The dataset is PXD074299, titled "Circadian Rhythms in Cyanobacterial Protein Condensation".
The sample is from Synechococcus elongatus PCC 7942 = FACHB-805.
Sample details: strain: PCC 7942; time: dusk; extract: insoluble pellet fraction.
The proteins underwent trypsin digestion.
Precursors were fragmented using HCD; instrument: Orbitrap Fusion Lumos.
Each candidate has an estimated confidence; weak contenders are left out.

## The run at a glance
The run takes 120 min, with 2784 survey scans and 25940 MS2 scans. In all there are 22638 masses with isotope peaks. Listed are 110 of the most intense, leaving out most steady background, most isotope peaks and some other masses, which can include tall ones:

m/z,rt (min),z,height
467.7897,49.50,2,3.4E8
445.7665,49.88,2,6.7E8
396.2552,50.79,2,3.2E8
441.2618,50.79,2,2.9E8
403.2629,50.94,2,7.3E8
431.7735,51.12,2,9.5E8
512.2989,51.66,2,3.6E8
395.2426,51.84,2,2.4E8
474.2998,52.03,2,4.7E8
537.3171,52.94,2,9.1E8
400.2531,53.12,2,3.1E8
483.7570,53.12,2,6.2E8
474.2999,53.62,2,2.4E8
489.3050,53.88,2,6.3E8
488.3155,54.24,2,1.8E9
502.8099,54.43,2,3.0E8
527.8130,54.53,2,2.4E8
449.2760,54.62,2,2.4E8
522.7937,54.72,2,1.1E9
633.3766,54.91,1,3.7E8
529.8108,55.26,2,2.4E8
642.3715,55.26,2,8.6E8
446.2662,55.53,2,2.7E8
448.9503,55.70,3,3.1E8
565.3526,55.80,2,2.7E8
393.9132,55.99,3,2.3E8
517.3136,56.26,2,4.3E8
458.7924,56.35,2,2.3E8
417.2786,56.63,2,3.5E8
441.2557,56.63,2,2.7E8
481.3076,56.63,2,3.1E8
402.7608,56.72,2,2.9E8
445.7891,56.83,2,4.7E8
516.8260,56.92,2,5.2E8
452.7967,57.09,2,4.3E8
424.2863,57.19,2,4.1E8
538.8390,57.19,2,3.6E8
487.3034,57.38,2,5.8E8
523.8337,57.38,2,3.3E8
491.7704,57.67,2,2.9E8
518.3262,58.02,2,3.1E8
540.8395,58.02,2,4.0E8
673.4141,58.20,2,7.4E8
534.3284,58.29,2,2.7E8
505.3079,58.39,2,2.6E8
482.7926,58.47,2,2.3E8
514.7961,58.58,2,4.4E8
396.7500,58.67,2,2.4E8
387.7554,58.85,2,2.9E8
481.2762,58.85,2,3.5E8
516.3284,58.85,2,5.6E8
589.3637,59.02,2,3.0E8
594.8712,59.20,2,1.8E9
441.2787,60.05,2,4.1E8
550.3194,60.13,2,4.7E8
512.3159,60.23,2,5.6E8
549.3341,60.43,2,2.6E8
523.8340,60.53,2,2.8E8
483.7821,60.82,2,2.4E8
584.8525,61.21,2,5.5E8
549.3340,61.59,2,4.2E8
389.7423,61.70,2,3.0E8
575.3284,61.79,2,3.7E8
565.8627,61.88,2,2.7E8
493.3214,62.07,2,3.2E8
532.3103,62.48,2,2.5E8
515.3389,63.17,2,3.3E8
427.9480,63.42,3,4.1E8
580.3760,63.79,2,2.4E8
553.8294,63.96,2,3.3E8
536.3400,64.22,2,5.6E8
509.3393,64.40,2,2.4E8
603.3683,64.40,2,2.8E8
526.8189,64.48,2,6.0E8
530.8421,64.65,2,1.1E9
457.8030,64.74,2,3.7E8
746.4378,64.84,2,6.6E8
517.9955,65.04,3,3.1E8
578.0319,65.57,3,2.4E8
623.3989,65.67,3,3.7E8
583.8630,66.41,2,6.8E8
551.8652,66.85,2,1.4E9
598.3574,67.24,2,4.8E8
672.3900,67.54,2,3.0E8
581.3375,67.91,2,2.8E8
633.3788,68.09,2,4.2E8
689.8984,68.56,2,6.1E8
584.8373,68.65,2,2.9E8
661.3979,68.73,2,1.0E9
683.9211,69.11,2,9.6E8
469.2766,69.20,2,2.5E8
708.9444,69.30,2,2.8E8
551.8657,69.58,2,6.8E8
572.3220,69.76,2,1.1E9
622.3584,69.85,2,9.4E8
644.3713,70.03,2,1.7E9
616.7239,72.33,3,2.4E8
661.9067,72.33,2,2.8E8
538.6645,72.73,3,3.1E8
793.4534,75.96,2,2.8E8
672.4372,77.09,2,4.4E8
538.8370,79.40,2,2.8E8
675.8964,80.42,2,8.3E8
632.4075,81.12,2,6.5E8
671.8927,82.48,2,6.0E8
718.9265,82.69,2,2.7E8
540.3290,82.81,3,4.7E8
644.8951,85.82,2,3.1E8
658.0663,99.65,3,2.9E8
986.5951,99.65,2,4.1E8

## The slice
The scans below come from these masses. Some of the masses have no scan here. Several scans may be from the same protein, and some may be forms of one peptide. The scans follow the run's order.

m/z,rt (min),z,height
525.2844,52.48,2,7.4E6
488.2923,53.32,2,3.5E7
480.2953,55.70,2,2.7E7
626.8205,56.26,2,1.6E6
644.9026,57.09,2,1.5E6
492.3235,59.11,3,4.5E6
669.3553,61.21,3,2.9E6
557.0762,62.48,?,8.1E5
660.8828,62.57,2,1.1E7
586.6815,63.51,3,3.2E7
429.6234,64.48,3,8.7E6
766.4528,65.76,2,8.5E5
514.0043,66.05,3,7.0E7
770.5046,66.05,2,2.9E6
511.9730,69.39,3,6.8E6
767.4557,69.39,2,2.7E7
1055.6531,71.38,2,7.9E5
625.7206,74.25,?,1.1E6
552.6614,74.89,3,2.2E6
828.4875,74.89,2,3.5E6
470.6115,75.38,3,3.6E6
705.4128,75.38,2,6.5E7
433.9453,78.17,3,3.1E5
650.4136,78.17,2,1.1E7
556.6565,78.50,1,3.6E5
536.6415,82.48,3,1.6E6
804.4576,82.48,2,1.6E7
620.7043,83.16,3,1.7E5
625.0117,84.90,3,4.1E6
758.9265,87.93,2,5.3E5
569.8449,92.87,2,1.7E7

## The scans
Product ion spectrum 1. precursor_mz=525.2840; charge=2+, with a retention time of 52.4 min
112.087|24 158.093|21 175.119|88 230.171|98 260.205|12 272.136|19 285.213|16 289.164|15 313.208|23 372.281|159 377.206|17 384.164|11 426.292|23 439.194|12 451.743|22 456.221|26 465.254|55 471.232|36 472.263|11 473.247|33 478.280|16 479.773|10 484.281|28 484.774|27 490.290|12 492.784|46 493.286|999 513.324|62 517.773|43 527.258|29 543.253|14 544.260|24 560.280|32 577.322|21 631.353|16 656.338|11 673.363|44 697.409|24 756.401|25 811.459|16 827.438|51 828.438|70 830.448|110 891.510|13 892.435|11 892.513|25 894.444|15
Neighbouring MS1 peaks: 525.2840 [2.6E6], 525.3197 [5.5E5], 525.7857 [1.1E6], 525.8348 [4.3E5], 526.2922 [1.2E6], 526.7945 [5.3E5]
Matches:
  [+229.1629]-M[+15.9949]ISPSNR 0.90
Peak annotations: Imm-R-NH3 112.09, y1-NH3 158.09, y1 175.12, tag ion 230.17, y2-NH3 272.14, y2 289.16, b1 377.21, b2-CH4SO 426.29, y4-NH3 456.22, y4 473.25, b2 490.29, parent-CH4SO++ 493.29, b3-CH4SO 513.32, y5-NH3 543.25, y5 560.28, b3 577.32, y6 673.36, b5-CH4SO 697.41, b6-CH4SO 811.46

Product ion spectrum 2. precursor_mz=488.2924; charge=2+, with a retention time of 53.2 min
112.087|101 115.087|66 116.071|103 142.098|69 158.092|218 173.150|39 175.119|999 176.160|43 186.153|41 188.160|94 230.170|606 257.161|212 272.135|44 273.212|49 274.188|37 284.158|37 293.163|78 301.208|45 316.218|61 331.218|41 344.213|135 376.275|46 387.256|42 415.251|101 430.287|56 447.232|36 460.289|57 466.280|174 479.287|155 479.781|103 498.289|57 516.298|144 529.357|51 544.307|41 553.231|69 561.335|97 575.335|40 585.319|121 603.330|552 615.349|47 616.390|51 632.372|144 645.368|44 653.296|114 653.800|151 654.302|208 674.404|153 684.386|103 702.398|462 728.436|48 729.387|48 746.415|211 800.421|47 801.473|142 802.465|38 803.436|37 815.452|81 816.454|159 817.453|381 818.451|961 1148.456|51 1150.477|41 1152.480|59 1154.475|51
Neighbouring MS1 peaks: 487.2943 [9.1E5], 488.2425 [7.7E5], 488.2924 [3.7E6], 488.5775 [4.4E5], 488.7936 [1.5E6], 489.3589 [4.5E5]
Matches:
  [+229.1629]-NATSVVR 0.99
Peak annotations: Imm-R-NH3 112.09, y1-NH3 158.09, y1 175.12, tag ion 230.17, y2-NH3 257.16, y2 274.19, a1 316.22, b1 344.21, a2 387.26, b2 415.25, y4 460.29, parent-H2O++ 479.29, parent-NH3++ 479.78, b3-H2O 498.29, b3 516.30, y5-NH3 544.31, y5 561.34, a4 575.34, b4-H2O 585.32, b4 603.33, y6-NH3 615.35, y6 632.37, a5 674.40, b5-H2O 684.39, b5 702.40, b6 801.47, b6 isotope 802.47

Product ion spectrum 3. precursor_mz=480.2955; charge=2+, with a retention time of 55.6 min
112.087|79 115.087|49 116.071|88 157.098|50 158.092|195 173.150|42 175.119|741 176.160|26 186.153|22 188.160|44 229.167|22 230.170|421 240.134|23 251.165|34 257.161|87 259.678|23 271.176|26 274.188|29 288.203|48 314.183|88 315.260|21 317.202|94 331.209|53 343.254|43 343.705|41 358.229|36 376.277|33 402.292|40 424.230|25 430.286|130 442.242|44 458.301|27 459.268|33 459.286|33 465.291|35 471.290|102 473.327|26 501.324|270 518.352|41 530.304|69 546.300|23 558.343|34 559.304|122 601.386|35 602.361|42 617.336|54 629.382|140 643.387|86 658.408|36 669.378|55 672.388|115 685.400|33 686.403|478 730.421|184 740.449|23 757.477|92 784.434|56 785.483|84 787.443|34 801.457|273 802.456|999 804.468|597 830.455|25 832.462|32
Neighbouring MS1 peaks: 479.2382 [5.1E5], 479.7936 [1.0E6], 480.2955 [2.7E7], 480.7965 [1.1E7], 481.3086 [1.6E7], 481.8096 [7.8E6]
Matches:
  [+229.1629]-SLAQGVR 0.90
Peak annotations: Imm-R-NH3 112.09, int GV 157.10, y1-NH3 158.09, y1 175.12, tag ion 230.17, y2-NH3 257.16, y2 274.19, y3-NH3 314.18, b1 317.20, y3 331.21, a2 402.29, b2 430.29, y4-NH3 442.24, y4 459.27, parent-H2O++ 471.29, a3 473.33, b3 501.32, y5 530.30, a4 601.39, b4 629.38, y6 643.39, a5 658.41, b5-NH3 669.38, b5 686.40

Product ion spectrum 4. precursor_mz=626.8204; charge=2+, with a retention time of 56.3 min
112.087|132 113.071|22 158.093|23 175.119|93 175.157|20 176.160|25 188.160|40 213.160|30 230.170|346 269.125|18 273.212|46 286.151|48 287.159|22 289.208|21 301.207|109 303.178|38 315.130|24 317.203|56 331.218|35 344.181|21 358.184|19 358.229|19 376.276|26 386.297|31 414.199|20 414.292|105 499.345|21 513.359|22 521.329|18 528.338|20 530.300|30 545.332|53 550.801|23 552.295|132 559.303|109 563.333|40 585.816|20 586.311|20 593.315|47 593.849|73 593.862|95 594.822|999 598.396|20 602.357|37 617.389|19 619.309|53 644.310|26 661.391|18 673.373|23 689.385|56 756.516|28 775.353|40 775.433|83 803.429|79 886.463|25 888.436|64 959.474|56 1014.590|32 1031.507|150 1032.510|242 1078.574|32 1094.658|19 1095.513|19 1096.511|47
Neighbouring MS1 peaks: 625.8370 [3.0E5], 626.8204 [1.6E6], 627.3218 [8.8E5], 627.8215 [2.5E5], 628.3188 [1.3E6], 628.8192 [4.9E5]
Matches:
  [+229.1629]-ALMGSNM[+15.9949]QR 0.99
Peak annotations: Imm-R-NH3 112.09, y1-NH3 158.09, y1 175.12, tag ion 230.17, a1 273.21, y2-NH3 286.15, y2-NH3 isotope 287.16, b1 301.21, y2 303.18, a2 386.30, b2 414.29, b3 545.33, parent-CH4SO++ 594.82, b4 602.36, y6-CH4SO 644.31, a5 661.39, b5 689.39, y7-CH4SO 775.35, a6 775.43, b6 803.43, b7-CH4SO 886.46, y8-CH4SO 888.44

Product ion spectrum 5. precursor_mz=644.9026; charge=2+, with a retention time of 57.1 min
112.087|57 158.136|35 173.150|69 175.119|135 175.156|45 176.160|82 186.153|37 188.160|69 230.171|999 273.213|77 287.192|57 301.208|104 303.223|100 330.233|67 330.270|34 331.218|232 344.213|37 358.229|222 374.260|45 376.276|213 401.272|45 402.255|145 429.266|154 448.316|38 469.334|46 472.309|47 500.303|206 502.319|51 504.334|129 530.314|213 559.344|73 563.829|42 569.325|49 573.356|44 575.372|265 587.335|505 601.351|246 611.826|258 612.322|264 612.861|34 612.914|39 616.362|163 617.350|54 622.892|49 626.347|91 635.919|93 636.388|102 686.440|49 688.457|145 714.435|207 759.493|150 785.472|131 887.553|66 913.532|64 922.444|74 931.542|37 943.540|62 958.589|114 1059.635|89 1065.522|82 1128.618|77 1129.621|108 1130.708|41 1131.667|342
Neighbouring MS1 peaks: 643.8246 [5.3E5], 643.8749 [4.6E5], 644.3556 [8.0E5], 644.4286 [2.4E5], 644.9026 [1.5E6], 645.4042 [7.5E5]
Matches:
  [+229.1629]-TAQAIAQK[+229.1629] 0.99
Peak annotations: tag ion 230.17, a1 303.22, b1 331.22, a2 374.26, y1 376.28, b2 402.26, a3 502.32, y2 504.33, b3 530.31, a4 573.36, y3 575.37, b4 601.35, parent-NH3++ 636.39, a5 686.44, y4 688.46, b5 714.44, y5 759.49, b6 785.47, y6 887.55, b7 913.53, y7 958.59

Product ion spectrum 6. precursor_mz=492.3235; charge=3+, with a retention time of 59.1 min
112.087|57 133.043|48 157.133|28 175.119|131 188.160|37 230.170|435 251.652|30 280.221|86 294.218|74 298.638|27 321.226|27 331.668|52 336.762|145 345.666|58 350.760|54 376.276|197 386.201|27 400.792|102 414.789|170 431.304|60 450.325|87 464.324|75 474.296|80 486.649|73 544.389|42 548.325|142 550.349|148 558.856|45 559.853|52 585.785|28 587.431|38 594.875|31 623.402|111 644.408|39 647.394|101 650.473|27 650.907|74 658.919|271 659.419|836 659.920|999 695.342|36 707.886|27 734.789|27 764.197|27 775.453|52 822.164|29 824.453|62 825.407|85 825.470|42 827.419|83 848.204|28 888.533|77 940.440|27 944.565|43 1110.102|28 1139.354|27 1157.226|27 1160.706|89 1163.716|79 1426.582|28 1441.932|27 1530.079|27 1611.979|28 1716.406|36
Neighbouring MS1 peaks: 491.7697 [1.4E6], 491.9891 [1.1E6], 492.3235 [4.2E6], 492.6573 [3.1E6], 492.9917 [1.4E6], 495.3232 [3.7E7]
Matches:
  [+229.1629]-K[+229.1629]IQVGDK[+229.1629] 0.99
Peak annotations: tag ion 230.17, b1++ 294.22, b2++ 350.76, y1 376.28, b3++ 414.79, b4++ 464.32, parent-NH3+++ 486.65, y3 548.33, b6++ 550.35, b1 587.43, y4 647.39, y5 775.45, y6 888.53

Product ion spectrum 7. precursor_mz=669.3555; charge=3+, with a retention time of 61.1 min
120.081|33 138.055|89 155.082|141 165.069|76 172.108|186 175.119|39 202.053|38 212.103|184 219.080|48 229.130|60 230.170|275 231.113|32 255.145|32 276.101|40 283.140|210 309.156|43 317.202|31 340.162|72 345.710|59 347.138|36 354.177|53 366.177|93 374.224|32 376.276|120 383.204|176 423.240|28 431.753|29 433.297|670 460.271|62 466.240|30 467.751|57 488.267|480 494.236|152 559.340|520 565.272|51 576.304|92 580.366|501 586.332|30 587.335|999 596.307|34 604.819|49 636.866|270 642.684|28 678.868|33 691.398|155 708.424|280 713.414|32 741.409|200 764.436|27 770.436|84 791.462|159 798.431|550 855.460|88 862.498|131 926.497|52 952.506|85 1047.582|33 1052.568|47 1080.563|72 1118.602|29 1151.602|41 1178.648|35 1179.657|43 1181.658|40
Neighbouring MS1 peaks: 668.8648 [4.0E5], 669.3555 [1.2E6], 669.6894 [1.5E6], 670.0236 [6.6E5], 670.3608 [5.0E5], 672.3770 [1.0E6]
Matches:
  [+229.1629]-SGNVPGGPGQAM[+15.9949]QFGK[+229.1629] 0.99
Peak annotations: Imm-F 120.08, int PG 155.08, int PGG 212.10, int AM[+15.9949] 219.08, tag ion 230.17, int M[+15.9949]Q 276.10, int PGQ 283.14, int PGGP 309.16, b1 317.20, int GPGQ 340.16, int QAM[+15.9949] 347.14, int PGQA 354.18, int PGGPG 366.18, b2 374.22, y1 376.28, y2 433.30, a3 460.27, b3 488.27, int PGGPGQ 494.24, a4 559.34, y3 580.37, b4 587.34, y9-NH3++ 596.31, y9++ 604.82, y4-NH3 691.40, y4 708.42, a6 713.41, b6 741.41, a7 770.44, y5-CH4SO 791.46, b7 798.43, y5 855.46, y6-CH4SO 862.50, y6 926.50, b9 952.51, y8-CH4SO 1047.58, a10 1052.57, b10 1080.56, b11 1151.60

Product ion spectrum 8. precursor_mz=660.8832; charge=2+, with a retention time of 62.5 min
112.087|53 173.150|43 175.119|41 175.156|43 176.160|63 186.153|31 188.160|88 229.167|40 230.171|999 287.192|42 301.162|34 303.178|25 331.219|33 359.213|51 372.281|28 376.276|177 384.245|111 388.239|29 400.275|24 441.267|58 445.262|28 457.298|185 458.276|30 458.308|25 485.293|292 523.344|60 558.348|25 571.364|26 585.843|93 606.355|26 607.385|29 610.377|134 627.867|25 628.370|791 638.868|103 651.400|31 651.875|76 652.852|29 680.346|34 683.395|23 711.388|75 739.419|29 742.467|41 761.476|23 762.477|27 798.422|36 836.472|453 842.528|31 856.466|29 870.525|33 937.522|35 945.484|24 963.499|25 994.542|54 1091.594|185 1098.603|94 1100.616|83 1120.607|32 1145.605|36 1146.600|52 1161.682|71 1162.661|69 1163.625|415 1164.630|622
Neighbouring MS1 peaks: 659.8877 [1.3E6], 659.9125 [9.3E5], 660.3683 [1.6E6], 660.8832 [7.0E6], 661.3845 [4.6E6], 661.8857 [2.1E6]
Matches:
  [+229.1629]-PGTPESFK[+229.1629] 0.99
Peak annotations: tag ion 230.17, y1 376.28, b2 384.25, a3 457.30, a3 isotope 458.31, b3 485.29, y2 523.34, y3 610.38, parent-H2O++ 651.88, a5 683.40, b5 711.39, y4 739.42, b6 798.42, y5 836.47, y6 937.52, b7 945.48, y7 994.54

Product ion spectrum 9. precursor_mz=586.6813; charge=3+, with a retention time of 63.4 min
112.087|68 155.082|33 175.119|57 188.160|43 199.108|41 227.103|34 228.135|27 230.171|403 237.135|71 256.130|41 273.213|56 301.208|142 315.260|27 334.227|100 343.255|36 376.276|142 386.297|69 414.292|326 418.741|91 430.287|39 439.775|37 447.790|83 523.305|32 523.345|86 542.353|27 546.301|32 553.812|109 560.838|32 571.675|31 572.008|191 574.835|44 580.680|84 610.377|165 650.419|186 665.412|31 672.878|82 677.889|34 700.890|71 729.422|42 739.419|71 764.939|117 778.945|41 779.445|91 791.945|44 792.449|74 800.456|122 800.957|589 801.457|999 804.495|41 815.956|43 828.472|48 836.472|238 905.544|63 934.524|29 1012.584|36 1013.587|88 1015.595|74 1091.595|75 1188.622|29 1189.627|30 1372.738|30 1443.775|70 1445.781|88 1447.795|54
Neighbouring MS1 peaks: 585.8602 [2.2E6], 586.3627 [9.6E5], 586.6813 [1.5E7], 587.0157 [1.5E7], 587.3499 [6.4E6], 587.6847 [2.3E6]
Compared with scan 8, this peptide measures about 437.27 Da heavier. The peaks in common include scan 8's y1, y2, y3, y4 and y5.
Matches:
  [+229.1629]-AIPRPGTPESFK[+229.1629] 0.99
Peak annotations: Imm-R-NH3 112.09, tag ion 230.17, int PGT 256.13, a1 273.21, b1 301.21, b4++ 334.23, y1 376.28, a2 386.30, b2 414.29, y5++ 418.74, y2 523.35, y8++ 546.30, b9++ 574.84, parent-H2O+++ 580.68, y3 610.38, b4-NH3 650.42, y10++ 672.88, y11++ 729.42, y4 739.42, b6-NH3 804.50, y5 836.47, b7-NH3 905.54, y8 1091.60

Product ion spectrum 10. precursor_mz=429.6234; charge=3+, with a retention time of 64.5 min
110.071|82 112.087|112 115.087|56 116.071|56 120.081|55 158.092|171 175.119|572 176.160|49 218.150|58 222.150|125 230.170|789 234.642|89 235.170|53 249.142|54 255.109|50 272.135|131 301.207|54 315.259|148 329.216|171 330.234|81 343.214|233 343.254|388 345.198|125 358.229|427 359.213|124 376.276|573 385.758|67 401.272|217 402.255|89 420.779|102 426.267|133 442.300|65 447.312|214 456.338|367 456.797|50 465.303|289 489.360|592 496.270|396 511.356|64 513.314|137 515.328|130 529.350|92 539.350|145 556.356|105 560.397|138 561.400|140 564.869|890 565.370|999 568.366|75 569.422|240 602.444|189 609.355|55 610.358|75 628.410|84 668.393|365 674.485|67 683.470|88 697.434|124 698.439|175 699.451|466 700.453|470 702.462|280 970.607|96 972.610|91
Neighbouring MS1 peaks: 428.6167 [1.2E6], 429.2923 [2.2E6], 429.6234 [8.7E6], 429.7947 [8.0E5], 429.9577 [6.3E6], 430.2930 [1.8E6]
Matches:
  [+229.1629]-GRLEILK[+229.1629] 0.98
Peak annotations: Imm-R-NH3 112.09, b2++ 222.15, tag ion 230.17, b4++ 343.21, y1 376.28, b2-NH3 426.27, y2 489.36, b3-NH3 539.35, y3 602.44, b4-NH3 668.39

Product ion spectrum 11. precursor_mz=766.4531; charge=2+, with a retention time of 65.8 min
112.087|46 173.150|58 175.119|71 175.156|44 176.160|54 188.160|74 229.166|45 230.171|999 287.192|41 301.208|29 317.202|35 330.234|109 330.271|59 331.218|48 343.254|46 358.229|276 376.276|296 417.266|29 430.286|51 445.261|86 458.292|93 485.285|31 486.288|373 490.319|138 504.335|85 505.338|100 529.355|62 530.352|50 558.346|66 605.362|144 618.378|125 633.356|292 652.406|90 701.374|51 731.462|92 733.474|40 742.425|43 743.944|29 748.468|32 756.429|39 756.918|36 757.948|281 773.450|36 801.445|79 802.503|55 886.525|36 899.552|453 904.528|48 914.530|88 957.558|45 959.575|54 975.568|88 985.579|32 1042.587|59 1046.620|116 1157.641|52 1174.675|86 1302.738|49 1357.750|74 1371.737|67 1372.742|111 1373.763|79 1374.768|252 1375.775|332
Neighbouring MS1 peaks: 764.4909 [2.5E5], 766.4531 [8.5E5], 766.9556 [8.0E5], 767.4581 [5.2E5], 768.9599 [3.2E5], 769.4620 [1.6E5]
Matches:
  [+229.1629]-QQFPALQNK[+229.1629] 0.99
Peak annotations: tag ion 230.17, a1 330.23, b1 358.23, y1 376.28, a2 458.29, b2 486.29, y2 490.32, a3 605.36, y3 618.38, b3 633.36, y4 731.46, parent-NH3++ 757.95, a5 773.45, b5 801.45, y5 802.50, a6 886.53, y6 899.55, b6 914.53, b7 1042.59, y7 1046.62, y8 1174.68

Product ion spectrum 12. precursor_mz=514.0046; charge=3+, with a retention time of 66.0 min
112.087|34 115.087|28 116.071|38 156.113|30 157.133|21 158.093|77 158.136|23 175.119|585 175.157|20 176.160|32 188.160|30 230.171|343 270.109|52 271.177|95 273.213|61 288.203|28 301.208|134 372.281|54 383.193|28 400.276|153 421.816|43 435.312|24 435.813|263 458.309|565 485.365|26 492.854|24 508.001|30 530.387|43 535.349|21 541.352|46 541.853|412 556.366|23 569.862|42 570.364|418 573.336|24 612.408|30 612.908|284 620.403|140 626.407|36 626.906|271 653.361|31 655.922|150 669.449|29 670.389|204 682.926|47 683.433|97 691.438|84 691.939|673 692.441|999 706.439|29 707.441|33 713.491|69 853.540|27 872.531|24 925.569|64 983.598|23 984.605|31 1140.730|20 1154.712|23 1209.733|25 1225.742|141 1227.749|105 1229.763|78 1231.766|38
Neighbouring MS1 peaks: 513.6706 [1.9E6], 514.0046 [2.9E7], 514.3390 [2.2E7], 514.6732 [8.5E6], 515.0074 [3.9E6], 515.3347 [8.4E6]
Matches:
  [+229.1629]-AVLK[+229.1629]PDGIIR 0.99
Peak annotations: Imm-R-NH3 112.09, y1-NH3 158.09, y1 175.12, tag ion 230.17, int PDG 270.11, y2-NH3 271.18, a1 273.21, y2 288.20, b1 301.21, a2 372.28, int PDGI 383.19, b2 400.28, b4++ 435.81, y4 458.31, a3 485.37, parent-H2O+++ 508.00, b6++ 541.85, b7++ 570.36, y5 573.34, y9++ 620.40, b8++ 626.91, y6-NH3 653.36, y6 670.39, int LK[+229.1629]PD 683.43, y8 1140.73

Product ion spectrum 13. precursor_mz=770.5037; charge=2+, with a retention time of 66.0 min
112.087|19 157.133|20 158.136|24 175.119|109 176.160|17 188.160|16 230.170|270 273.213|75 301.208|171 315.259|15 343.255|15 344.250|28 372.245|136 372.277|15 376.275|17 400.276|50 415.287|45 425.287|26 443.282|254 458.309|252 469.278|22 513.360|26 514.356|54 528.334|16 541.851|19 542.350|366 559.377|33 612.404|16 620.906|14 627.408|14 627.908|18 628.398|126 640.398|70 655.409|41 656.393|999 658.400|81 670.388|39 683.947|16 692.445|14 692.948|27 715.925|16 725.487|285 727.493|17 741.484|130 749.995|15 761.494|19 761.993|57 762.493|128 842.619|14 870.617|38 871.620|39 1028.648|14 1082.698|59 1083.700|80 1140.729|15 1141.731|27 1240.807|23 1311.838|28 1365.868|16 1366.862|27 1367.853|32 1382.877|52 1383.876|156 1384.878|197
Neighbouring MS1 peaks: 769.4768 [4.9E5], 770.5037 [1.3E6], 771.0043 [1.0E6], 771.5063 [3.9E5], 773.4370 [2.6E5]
The same neutral mass as scan 12, in a different charge state and at about the same time. Shared peaks include that scan's b1, b2, b6++, y1, y4, y6 and y8.
Matches:
  [+229.1629]-AVLK[+229.1629]PDGIIR 0.99
Peak annotations: Imm-R-NH3 112.09, y1 175.12, tag ion 230.17, a1 273.21, b1 301.21, a2 372.28, b2 400.28, y4 458.31, b3 513.36, b6++ 541.85, y6 670.39, parent-H2O++ 761.49, parent-NH3++ 761.99, a4 842.62, b4 870.62, b4 isotope 871.62, b6 1082.70, b6 isotope 1083.70, y8 1140.73

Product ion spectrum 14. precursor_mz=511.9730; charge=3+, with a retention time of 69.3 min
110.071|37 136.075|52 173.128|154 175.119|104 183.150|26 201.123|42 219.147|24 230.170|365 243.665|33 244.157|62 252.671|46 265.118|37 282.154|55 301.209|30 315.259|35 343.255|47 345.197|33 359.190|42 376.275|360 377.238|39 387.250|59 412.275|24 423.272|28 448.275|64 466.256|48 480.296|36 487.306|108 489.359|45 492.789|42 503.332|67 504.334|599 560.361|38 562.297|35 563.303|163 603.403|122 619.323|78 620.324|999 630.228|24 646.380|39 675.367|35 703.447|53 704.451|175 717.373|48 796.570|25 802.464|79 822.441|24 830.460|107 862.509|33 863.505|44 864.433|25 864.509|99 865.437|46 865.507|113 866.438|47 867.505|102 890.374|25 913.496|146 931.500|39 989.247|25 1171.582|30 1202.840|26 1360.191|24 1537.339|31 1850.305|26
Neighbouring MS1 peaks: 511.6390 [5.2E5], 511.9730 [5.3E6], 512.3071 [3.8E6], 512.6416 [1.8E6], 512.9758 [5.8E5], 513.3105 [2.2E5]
Matches:
  [+229.1629]-FADGPITVQK[+229.1629] 0.99
Peak annotations: int TV-CO 173.13, int TV 201.12, tag ion 230.17, y2-NH3++ 244.16, y2++ 252.67, y1 376.28, b1 377.24, b2 448.28, y2-NH3 487.31, y2 504.33, b3 563.30, y3 603.40, b4 620.32, y4 704.45, b5 717.37, a6 802.46, b6 830.46, b7-H2O 913.50, b7 931.50

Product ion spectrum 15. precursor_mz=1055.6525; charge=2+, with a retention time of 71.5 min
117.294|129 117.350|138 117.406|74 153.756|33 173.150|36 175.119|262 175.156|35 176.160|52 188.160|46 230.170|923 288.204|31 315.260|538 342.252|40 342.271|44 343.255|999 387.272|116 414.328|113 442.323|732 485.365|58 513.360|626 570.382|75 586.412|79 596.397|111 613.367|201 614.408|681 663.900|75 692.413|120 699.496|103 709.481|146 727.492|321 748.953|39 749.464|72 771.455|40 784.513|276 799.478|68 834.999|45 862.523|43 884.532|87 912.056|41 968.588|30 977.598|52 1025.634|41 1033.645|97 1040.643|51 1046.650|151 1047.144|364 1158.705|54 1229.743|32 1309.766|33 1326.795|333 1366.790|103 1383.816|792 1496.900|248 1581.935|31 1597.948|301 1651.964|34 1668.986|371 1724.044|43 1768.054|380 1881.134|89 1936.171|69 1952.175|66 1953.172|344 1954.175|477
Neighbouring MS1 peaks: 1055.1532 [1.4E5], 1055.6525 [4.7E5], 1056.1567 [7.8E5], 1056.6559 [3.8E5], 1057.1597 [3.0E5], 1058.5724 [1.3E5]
Matches:
  [+229.1629]-IVATIGPATSK[+229.1629]PEVLR 0.99
Peak annotations: y1 175.12, tag ion 230.17, y2 288.20, a1 315.26, b1 343.26, y3 387.27, a2 414.33, b2 442.32, a3 485.37, b3 513.36, a4 586.41, b4-H2O 596.40, y5 613.37, b4 614.41, y10++ 663.90, y11++ 692.41, a5 699.50, b5-H2O 709.48, b5 727.49, y12++ 748.95, b6 784.51, y13++ 799.48, y14++ 835.00, b13++ 862.52, y15++ 884.53, b14++ 912.06, parent-H2O++ 1046.65, parent-NH3++ 1047.14, y8 1158.71, y9 1229.74, y10-NH3 1309.77, y10 1326.80, y11-NH3 1366.79, y11 1383.82, y12 1496.90, y13 1597.95, y14-NH3 1651.96, y14 1668.99, b13 1724.04, y15 1768.05

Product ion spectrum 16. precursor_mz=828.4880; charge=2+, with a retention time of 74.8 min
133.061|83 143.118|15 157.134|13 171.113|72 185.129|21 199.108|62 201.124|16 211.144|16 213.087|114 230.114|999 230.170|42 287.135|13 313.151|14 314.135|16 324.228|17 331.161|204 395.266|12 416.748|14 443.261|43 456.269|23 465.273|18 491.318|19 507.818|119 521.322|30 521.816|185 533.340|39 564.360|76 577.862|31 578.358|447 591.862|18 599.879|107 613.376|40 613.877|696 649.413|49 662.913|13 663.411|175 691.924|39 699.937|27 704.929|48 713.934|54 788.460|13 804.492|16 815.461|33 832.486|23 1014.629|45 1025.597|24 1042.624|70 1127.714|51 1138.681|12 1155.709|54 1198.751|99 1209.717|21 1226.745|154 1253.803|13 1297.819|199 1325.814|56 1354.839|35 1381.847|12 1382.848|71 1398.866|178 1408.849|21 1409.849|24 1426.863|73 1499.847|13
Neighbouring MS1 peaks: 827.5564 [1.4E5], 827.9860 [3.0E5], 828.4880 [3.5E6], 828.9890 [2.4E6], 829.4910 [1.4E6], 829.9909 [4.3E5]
Matches:
  [+229.1629]-FRPTTPILAVTPN 0.99
Peak annotations: y1 133.06, int AV-CO 143.12, int LA-CO 157.13, int AV 171.11, int LA 185.13, int PT 199.11, int VT 201.12, int PI 211.14, y2-NH3 213.09, y2 230.11, tag ion 230.17, y3-H2O 313.15, y3-NH3 314.14, int PIL 324.23, y3 331.16, int PILA 395.27, b6-H2O++ 456.27, b6++ 465.27, b7++ 521.82, b2 533.34, b8++ 578.36, b9++ 613.88, b10++ 663.41, b11-H2O++ 704.93, b11++ 713.93, a5 804.49, b5-NH3 815.46, b5 832.49, a7 1014.63, b7-NH3 1025.60, b7 1042.62, a8 1127.71, b8-NH3 1138.68, b8 1155.71, a9 1198.75, b9-NH3 1209.72, b9 1226.75, a10 1297.82, b10 1325.81, a11 1398.87, b11-H2O 1408.85, b11-H2O isotope 1409.85, b11 1426.86

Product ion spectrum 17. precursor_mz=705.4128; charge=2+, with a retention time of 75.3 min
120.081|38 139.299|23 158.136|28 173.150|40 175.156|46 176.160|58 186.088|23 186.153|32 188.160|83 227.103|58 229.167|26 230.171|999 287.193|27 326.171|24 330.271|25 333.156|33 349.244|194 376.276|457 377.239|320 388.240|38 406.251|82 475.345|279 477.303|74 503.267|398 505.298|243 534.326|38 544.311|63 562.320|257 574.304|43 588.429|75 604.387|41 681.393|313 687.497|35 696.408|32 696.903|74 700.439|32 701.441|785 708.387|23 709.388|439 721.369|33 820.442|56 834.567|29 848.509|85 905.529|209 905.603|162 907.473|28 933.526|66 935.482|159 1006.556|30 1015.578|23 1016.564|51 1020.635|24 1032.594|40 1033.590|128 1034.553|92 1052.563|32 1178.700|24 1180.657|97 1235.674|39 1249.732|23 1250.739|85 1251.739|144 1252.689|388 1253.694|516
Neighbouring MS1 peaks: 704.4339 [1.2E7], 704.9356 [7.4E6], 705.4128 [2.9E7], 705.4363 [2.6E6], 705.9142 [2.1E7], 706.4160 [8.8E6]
Matches:
  [+229.1629]-FQGFPEVK[+229.1629] 0.99
Peak annotations: Imm-F 120.08, int QG 186.09, int PE 227.10, tag ion 230.17, int PEV 326.17, int QGF 333.16, a1 349.24, y1 376.28, b1 377.24, y2 475.35, a2 477.30, b2 505.30, a3 534.33, b3-H2O 544.31, b3 562.32, y3 604.39, a4 681.39, parent-H2O++ 696.41, parent-NH3++ 696.90, y4 701.44, b4 709.39, y5 848.51, y6 905.53, b6 935.48, a7 1006.56, y7-H2O 1015.58, y7 1033.59, b7 1034.55

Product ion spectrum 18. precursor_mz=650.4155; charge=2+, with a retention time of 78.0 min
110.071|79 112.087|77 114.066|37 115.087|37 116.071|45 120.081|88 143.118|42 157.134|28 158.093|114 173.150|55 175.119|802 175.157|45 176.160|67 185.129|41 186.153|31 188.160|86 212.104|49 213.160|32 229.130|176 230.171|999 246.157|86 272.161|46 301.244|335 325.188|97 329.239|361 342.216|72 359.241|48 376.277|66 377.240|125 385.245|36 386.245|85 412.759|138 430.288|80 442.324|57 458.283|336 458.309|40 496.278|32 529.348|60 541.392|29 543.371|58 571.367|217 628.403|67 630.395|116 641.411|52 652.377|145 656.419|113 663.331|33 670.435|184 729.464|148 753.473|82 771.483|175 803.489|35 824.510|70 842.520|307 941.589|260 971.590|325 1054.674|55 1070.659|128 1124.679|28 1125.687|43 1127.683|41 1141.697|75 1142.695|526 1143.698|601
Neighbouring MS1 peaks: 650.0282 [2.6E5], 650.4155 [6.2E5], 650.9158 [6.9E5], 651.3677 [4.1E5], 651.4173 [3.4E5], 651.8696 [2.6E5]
Matches:
  [+229.1629]-VEIVTAVIAR 0.99
Peak annotations: Imm-R-NH3 112.09, int IA-CO 157.13, y1-NH3 158.09, y1 175.12, int IA 185.13, int IV 213.16, y2-NH3 229.13, tag ion 230.17, y2 246.16, int VTA 272.16, a1 301.24, b1 329.24, y3-NH3 342.22, y3 359.24, int IVTA 385.25, a2 430.29, b2 458.28, y4 458.31, y5 529.35, a3 543.37, b3 571.37, y6 630.40, parent-H2O++ 641.41, b4 670.44, y7 729.46, b5-H2O 753.47, b5 771.48, b6-H2O 824.51, b6 842.52, b7 941.59, y9 971.59, b8 1054.67

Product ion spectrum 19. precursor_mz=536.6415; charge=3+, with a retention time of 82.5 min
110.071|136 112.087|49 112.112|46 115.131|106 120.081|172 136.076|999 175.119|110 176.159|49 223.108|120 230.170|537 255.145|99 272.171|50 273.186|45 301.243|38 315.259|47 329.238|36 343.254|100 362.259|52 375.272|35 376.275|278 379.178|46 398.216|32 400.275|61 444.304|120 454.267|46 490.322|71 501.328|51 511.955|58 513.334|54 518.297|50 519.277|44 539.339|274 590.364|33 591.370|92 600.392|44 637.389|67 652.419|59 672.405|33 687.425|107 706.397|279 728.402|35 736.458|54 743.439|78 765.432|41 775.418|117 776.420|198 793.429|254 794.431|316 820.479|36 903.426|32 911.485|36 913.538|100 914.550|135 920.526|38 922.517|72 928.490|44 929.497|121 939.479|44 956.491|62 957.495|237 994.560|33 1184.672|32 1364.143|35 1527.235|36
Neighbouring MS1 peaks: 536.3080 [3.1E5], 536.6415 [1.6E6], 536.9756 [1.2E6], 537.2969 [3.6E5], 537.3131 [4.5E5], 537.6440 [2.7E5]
Matches:
  [+229.1629]-LTFDSYLYK[+229.1629] 0.99
Peak annotations: Imm-F 120.08, Imm-Y 136.08, tag ion 230.17, a1 315.26, b1 343.25, y1 376.28, b2 444.30, y2 539.34, b3 591.37, y3 652.42, b4 706.40, a5 765.43, b5-H2O 775.42, b5 793.43, a6 928.49, b6 956.49

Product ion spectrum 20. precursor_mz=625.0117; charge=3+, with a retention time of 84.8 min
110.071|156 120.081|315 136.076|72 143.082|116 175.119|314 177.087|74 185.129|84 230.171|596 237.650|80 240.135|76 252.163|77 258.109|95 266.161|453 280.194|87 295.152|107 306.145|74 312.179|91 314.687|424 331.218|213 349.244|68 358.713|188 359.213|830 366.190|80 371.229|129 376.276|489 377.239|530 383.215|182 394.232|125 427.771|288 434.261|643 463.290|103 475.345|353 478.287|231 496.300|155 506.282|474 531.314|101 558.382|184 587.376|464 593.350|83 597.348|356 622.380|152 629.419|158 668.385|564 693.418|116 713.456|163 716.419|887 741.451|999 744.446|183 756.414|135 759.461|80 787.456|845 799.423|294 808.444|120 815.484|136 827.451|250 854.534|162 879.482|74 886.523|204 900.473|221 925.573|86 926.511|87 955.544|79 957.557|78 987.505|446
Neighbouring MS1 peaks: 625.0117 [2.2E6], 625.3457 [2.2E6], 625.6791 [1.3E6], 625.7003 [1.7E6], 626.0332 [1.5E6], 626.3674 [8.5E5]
Matches:
  [+229.1629]-FPIEAVSTMATIAHR 0.99
Peak annotations: Imm-H 110.07, Imm-F 120.08, y1 175.12, int IA 185.13, tag ion 230.17, y2-NH3 295.15, y2 312.18, a1 349.24, y3-NH3 366.19, b1 377.24, y3 383.22, y4-H2O 478.29, y4 496.30, b3 587.38, y5 597.35, y6 668.39, b4 716.42, a5 759.46, b5 787.46, y7 799.42, b6 886.52, y8 900.47, b7-H2O 955.54, y9 987.51
Probably mixed in: [+229.1629]-GFPPILAAADAM[+15.9949]VK[+229.1629] (3+, m/z 625.70): y1 376.28, b2 434.26, y2 475.35, b3 531.31, y3 622.38, y4 693.42, b5 741.45, y5 808.44, b6 854.53, y6 879.48, b7 925.57

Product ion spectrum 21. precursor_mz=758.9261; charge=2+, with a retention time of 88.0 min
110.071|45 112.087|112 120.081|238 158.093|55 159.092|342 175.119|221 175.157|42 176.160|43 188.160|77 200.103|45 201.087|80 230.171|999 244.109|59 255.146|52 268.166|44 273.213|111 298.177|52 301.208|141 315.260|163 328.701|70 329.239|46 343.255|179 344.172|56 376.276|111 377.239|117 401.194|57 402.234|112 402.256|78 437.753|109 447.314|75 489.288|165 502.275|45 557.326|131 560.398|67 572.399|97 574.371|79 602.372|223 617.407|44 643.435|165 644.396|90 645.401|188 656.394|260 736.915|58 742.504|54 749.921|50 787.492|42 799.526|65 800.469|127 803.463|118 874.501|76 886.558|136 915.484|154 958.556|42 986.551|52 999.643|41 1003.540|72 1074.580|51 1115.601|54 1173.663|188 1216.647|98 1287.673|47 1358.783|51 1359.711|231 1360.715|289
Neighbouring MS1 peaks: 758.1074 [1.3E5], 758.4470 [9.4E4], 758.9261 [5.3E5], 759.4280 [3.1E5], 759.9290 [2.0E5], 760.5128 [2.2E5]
Matches:
  [+229.1629]-ATSLPTWLGWR 0.99
Peak annotations: Imm-R-NH3 112.09, y1-NH3 158.09, Imm-W 159.09, y1 175.12, tag ion 230.17, a1 273.21, int SLP 298.18, b1 301.21, y2-NH3 344.17, y3-NH3 401.19, b2 402.26, b3 489.29, a4 574.37, b4 602.37, parent-H2O++ 749.92, b6 800.47, y7 915.48, a7 958.56, b7 986.55, y9 1115.60, y10 1216.65

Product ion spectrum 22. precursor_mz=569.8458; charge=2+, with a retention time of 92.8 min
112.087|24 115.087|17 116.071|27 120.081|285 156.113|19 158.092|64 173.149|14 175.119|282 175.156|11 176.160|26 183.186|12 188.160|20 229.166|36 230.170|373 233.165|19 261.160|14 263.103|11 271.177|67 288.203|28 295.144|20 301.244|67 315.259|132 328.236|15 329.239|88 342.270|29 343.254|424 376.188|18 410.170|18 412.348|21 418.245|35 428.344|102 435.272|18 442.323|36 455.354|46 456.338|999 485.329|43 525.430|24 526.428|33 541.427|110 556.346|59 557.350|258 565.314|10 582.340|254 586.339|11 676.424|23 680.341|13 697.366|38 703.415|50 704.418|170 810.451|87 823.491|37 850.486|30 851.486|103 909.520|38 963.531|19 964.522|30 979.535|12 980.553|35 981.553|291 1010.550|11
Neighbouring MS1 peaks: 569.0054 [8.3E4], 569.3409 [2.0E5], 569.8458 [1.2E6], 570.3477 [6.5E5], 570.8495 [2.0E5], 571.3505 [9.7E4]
Matches:
  [+229.1629]-VIDFFLR 0.99
Peak annotations: Imm-R-NH3 112.09, Imm-F 120.08, y1-NH3 158.09, y1 175.12, tag ion 230.17, y2-NH3 271.18, y2 288.20, a1 301.24, b1 329.24, int IDF 376.19, int DFF 410.17, y3-NH3 418.25, y3 435.27, b2 442.32, b3 557.35, y4-NH3 565.31, y4 582.34, a4 676.42, y5-NH3 680.34, y5 697.37, b4 704.42, y6 810.45, a5 823.49, b5 851.49

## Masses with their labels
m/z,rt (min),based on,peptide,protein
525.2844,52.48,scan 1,[+229.1629]-M[+15.9949]ISPSNR,Geranylgeranyl reductase (Q31RA2)
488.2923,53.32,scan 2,[+229.1629]-NATSVVR,Pyruvate kinase (Q31S39)
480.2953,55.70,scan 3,[+229.1629]-SLAQGVR,-
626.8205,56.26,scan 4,[+229.1629]-ALMGSNM[+15.9949]QR,rpoB
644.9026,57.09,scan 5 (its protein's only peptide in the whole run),[+229.1629]-TAQAIAQK[+229.1629],nnrE (rests on one peptide)
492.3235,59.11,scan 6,[+229.1629]-K[+229.1629]IQVGDK[+229.1629],rpoB
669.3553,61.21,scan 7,[+229.1629]-SGNVPGGPGQAM[+15.9949]QFGK[+229.1629],ftsH
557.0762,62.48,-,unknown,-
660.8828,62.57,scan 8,[+229.1629]-PGTPESFK[+229.1629],rpoB
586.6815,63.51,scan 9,[+229.1629]-AIPRPGTPESFK[+229.1629],rpoB
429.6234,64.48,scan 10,[+229.1629]-GRLEILK[+229.1629],ftsH
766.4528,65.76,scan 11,[+229.1629]-QQFPALQNK[+229.1629],L-cysteine/cystine lyase (Q31NT4)
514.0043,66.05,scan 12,[+229.1629]-AVLK[+229.1629]PDGIIR,Methylase involved in ubiquinone/menaquinone biosynthesis-like (Q31S91)
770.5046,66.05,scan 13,[+229.1629]-AVLK[+229.1629]PDGIIR,Methylase involved in ubiquinone/menaquinone biosynthesis-like (Q31S91)
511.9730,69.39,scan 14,[+229.1629]-FADGPITVQK[+229.1629],Pyruvate kinase (Q31S39)
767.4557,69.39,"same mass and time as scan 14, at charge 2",[+229.1629]-FADGPITVQK[+229.1629],Pyruvate kinase (Q31S39)
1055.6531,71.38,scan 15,[+229.1629]-IVATIGPATSK[+229.1629]PEVLR,Pyruvate kinase (Q31S39)
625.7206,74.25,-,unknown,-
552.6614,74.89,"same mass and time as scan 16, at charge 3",[+229.1629]-FRPTTPILAVTPN,Pyruvate kinase (Q31S39)
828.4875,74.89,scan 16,[+229.1629]-FRPTTPILAVTPN,Pyruvate kinase (Q31S39)
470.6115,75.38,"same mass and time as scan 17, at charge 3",[+229.1629]-FQGFPEVK[+229.1629],Methylase involved in ubiquinone/menaquinone biosynthesis-like (Q31S91)
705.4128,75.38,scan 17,[+229.1629]-FQGFPEVK[+229.1629],Methylase involved in ubiquinone/menaquinone biosynthesis-like (Q31S91)
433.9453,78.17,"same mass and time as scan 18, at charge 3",[+229.1629]-VEIVTAVIAR,Pyruvate kinase (Q31S39)
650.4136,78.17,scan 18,[+229.1629]-VEIVTAVIAR,Pyruvate kinase (Q31S39)
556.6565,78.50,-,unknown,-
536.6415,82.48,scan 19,[+229.1629]-LTFDSYLYK[+229.1629],Geranylgeranyl reductase (Q31RA2)
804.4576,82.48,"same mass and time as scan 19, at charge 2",[+229.1629]-LTFDSYLYK[+229.1629],Geranylgeranyl reductase (Q31RA2)
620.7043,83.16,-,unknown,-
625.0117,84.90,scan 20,[+229.1629]-FPIEAVSTMATIAHR,Pyruvate kinase (Q31S39)
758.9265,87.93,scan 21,[+229.1629]-ATSLPTWLGWR,L-cysteine/cystine lyase (Q31NT4)
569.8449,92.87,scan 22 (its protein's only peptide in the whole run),[+229.1629]-VIDFFLR,Uncharacterized protein (Q31JY4) (rests on one peptide)

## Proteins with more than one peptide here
- Scans 1 and 19: 2 peptides of Geranylgeranyl reductase (Synpcc7942_0385, Q31RA2). These scans cover residues 111-117 and 411-419 of its 457 residues.
- Scans 2, 14, 15, 16, 18 and 20: 6 peptides of Pyruvate kinase (Synpcc7942_0098, Q31S39). These scans cover residues 12-27, 83-92, 325-339, 393-405, 471-480 and 558-564 of its 594 residues.
- Scans 4, 6, 8 and 9: 4 peptides of DNA-directed RNA polymerase subunit beta (rpoB, Q31N17). These scans cover residues 542-550, 815-821 and 1030-1041 of its 1100 residues.
- Scans 7 and 10: 2 peptides of ATP-dependent zinc metalloprotease FtsH (ftsH, Q31PP7). These scans cover residues 143-158 and 348-354 of its 630 residues.
- Scans 11 and 21: 2 peptides of L-cysteine/cystine lyase (Synpcc7942_1255, Q31NT4). These scans cover residues 11-19 and 238-248 of its 387 residues.
- Scans 12, 13 and 17: 2 peptides of Methylase involved in ubiquinone/menaquinone biosynthesis-like (Synpcc7942_0046, Q31S91). These scans cover residues 103-110 and 150-159 of its 447 residues.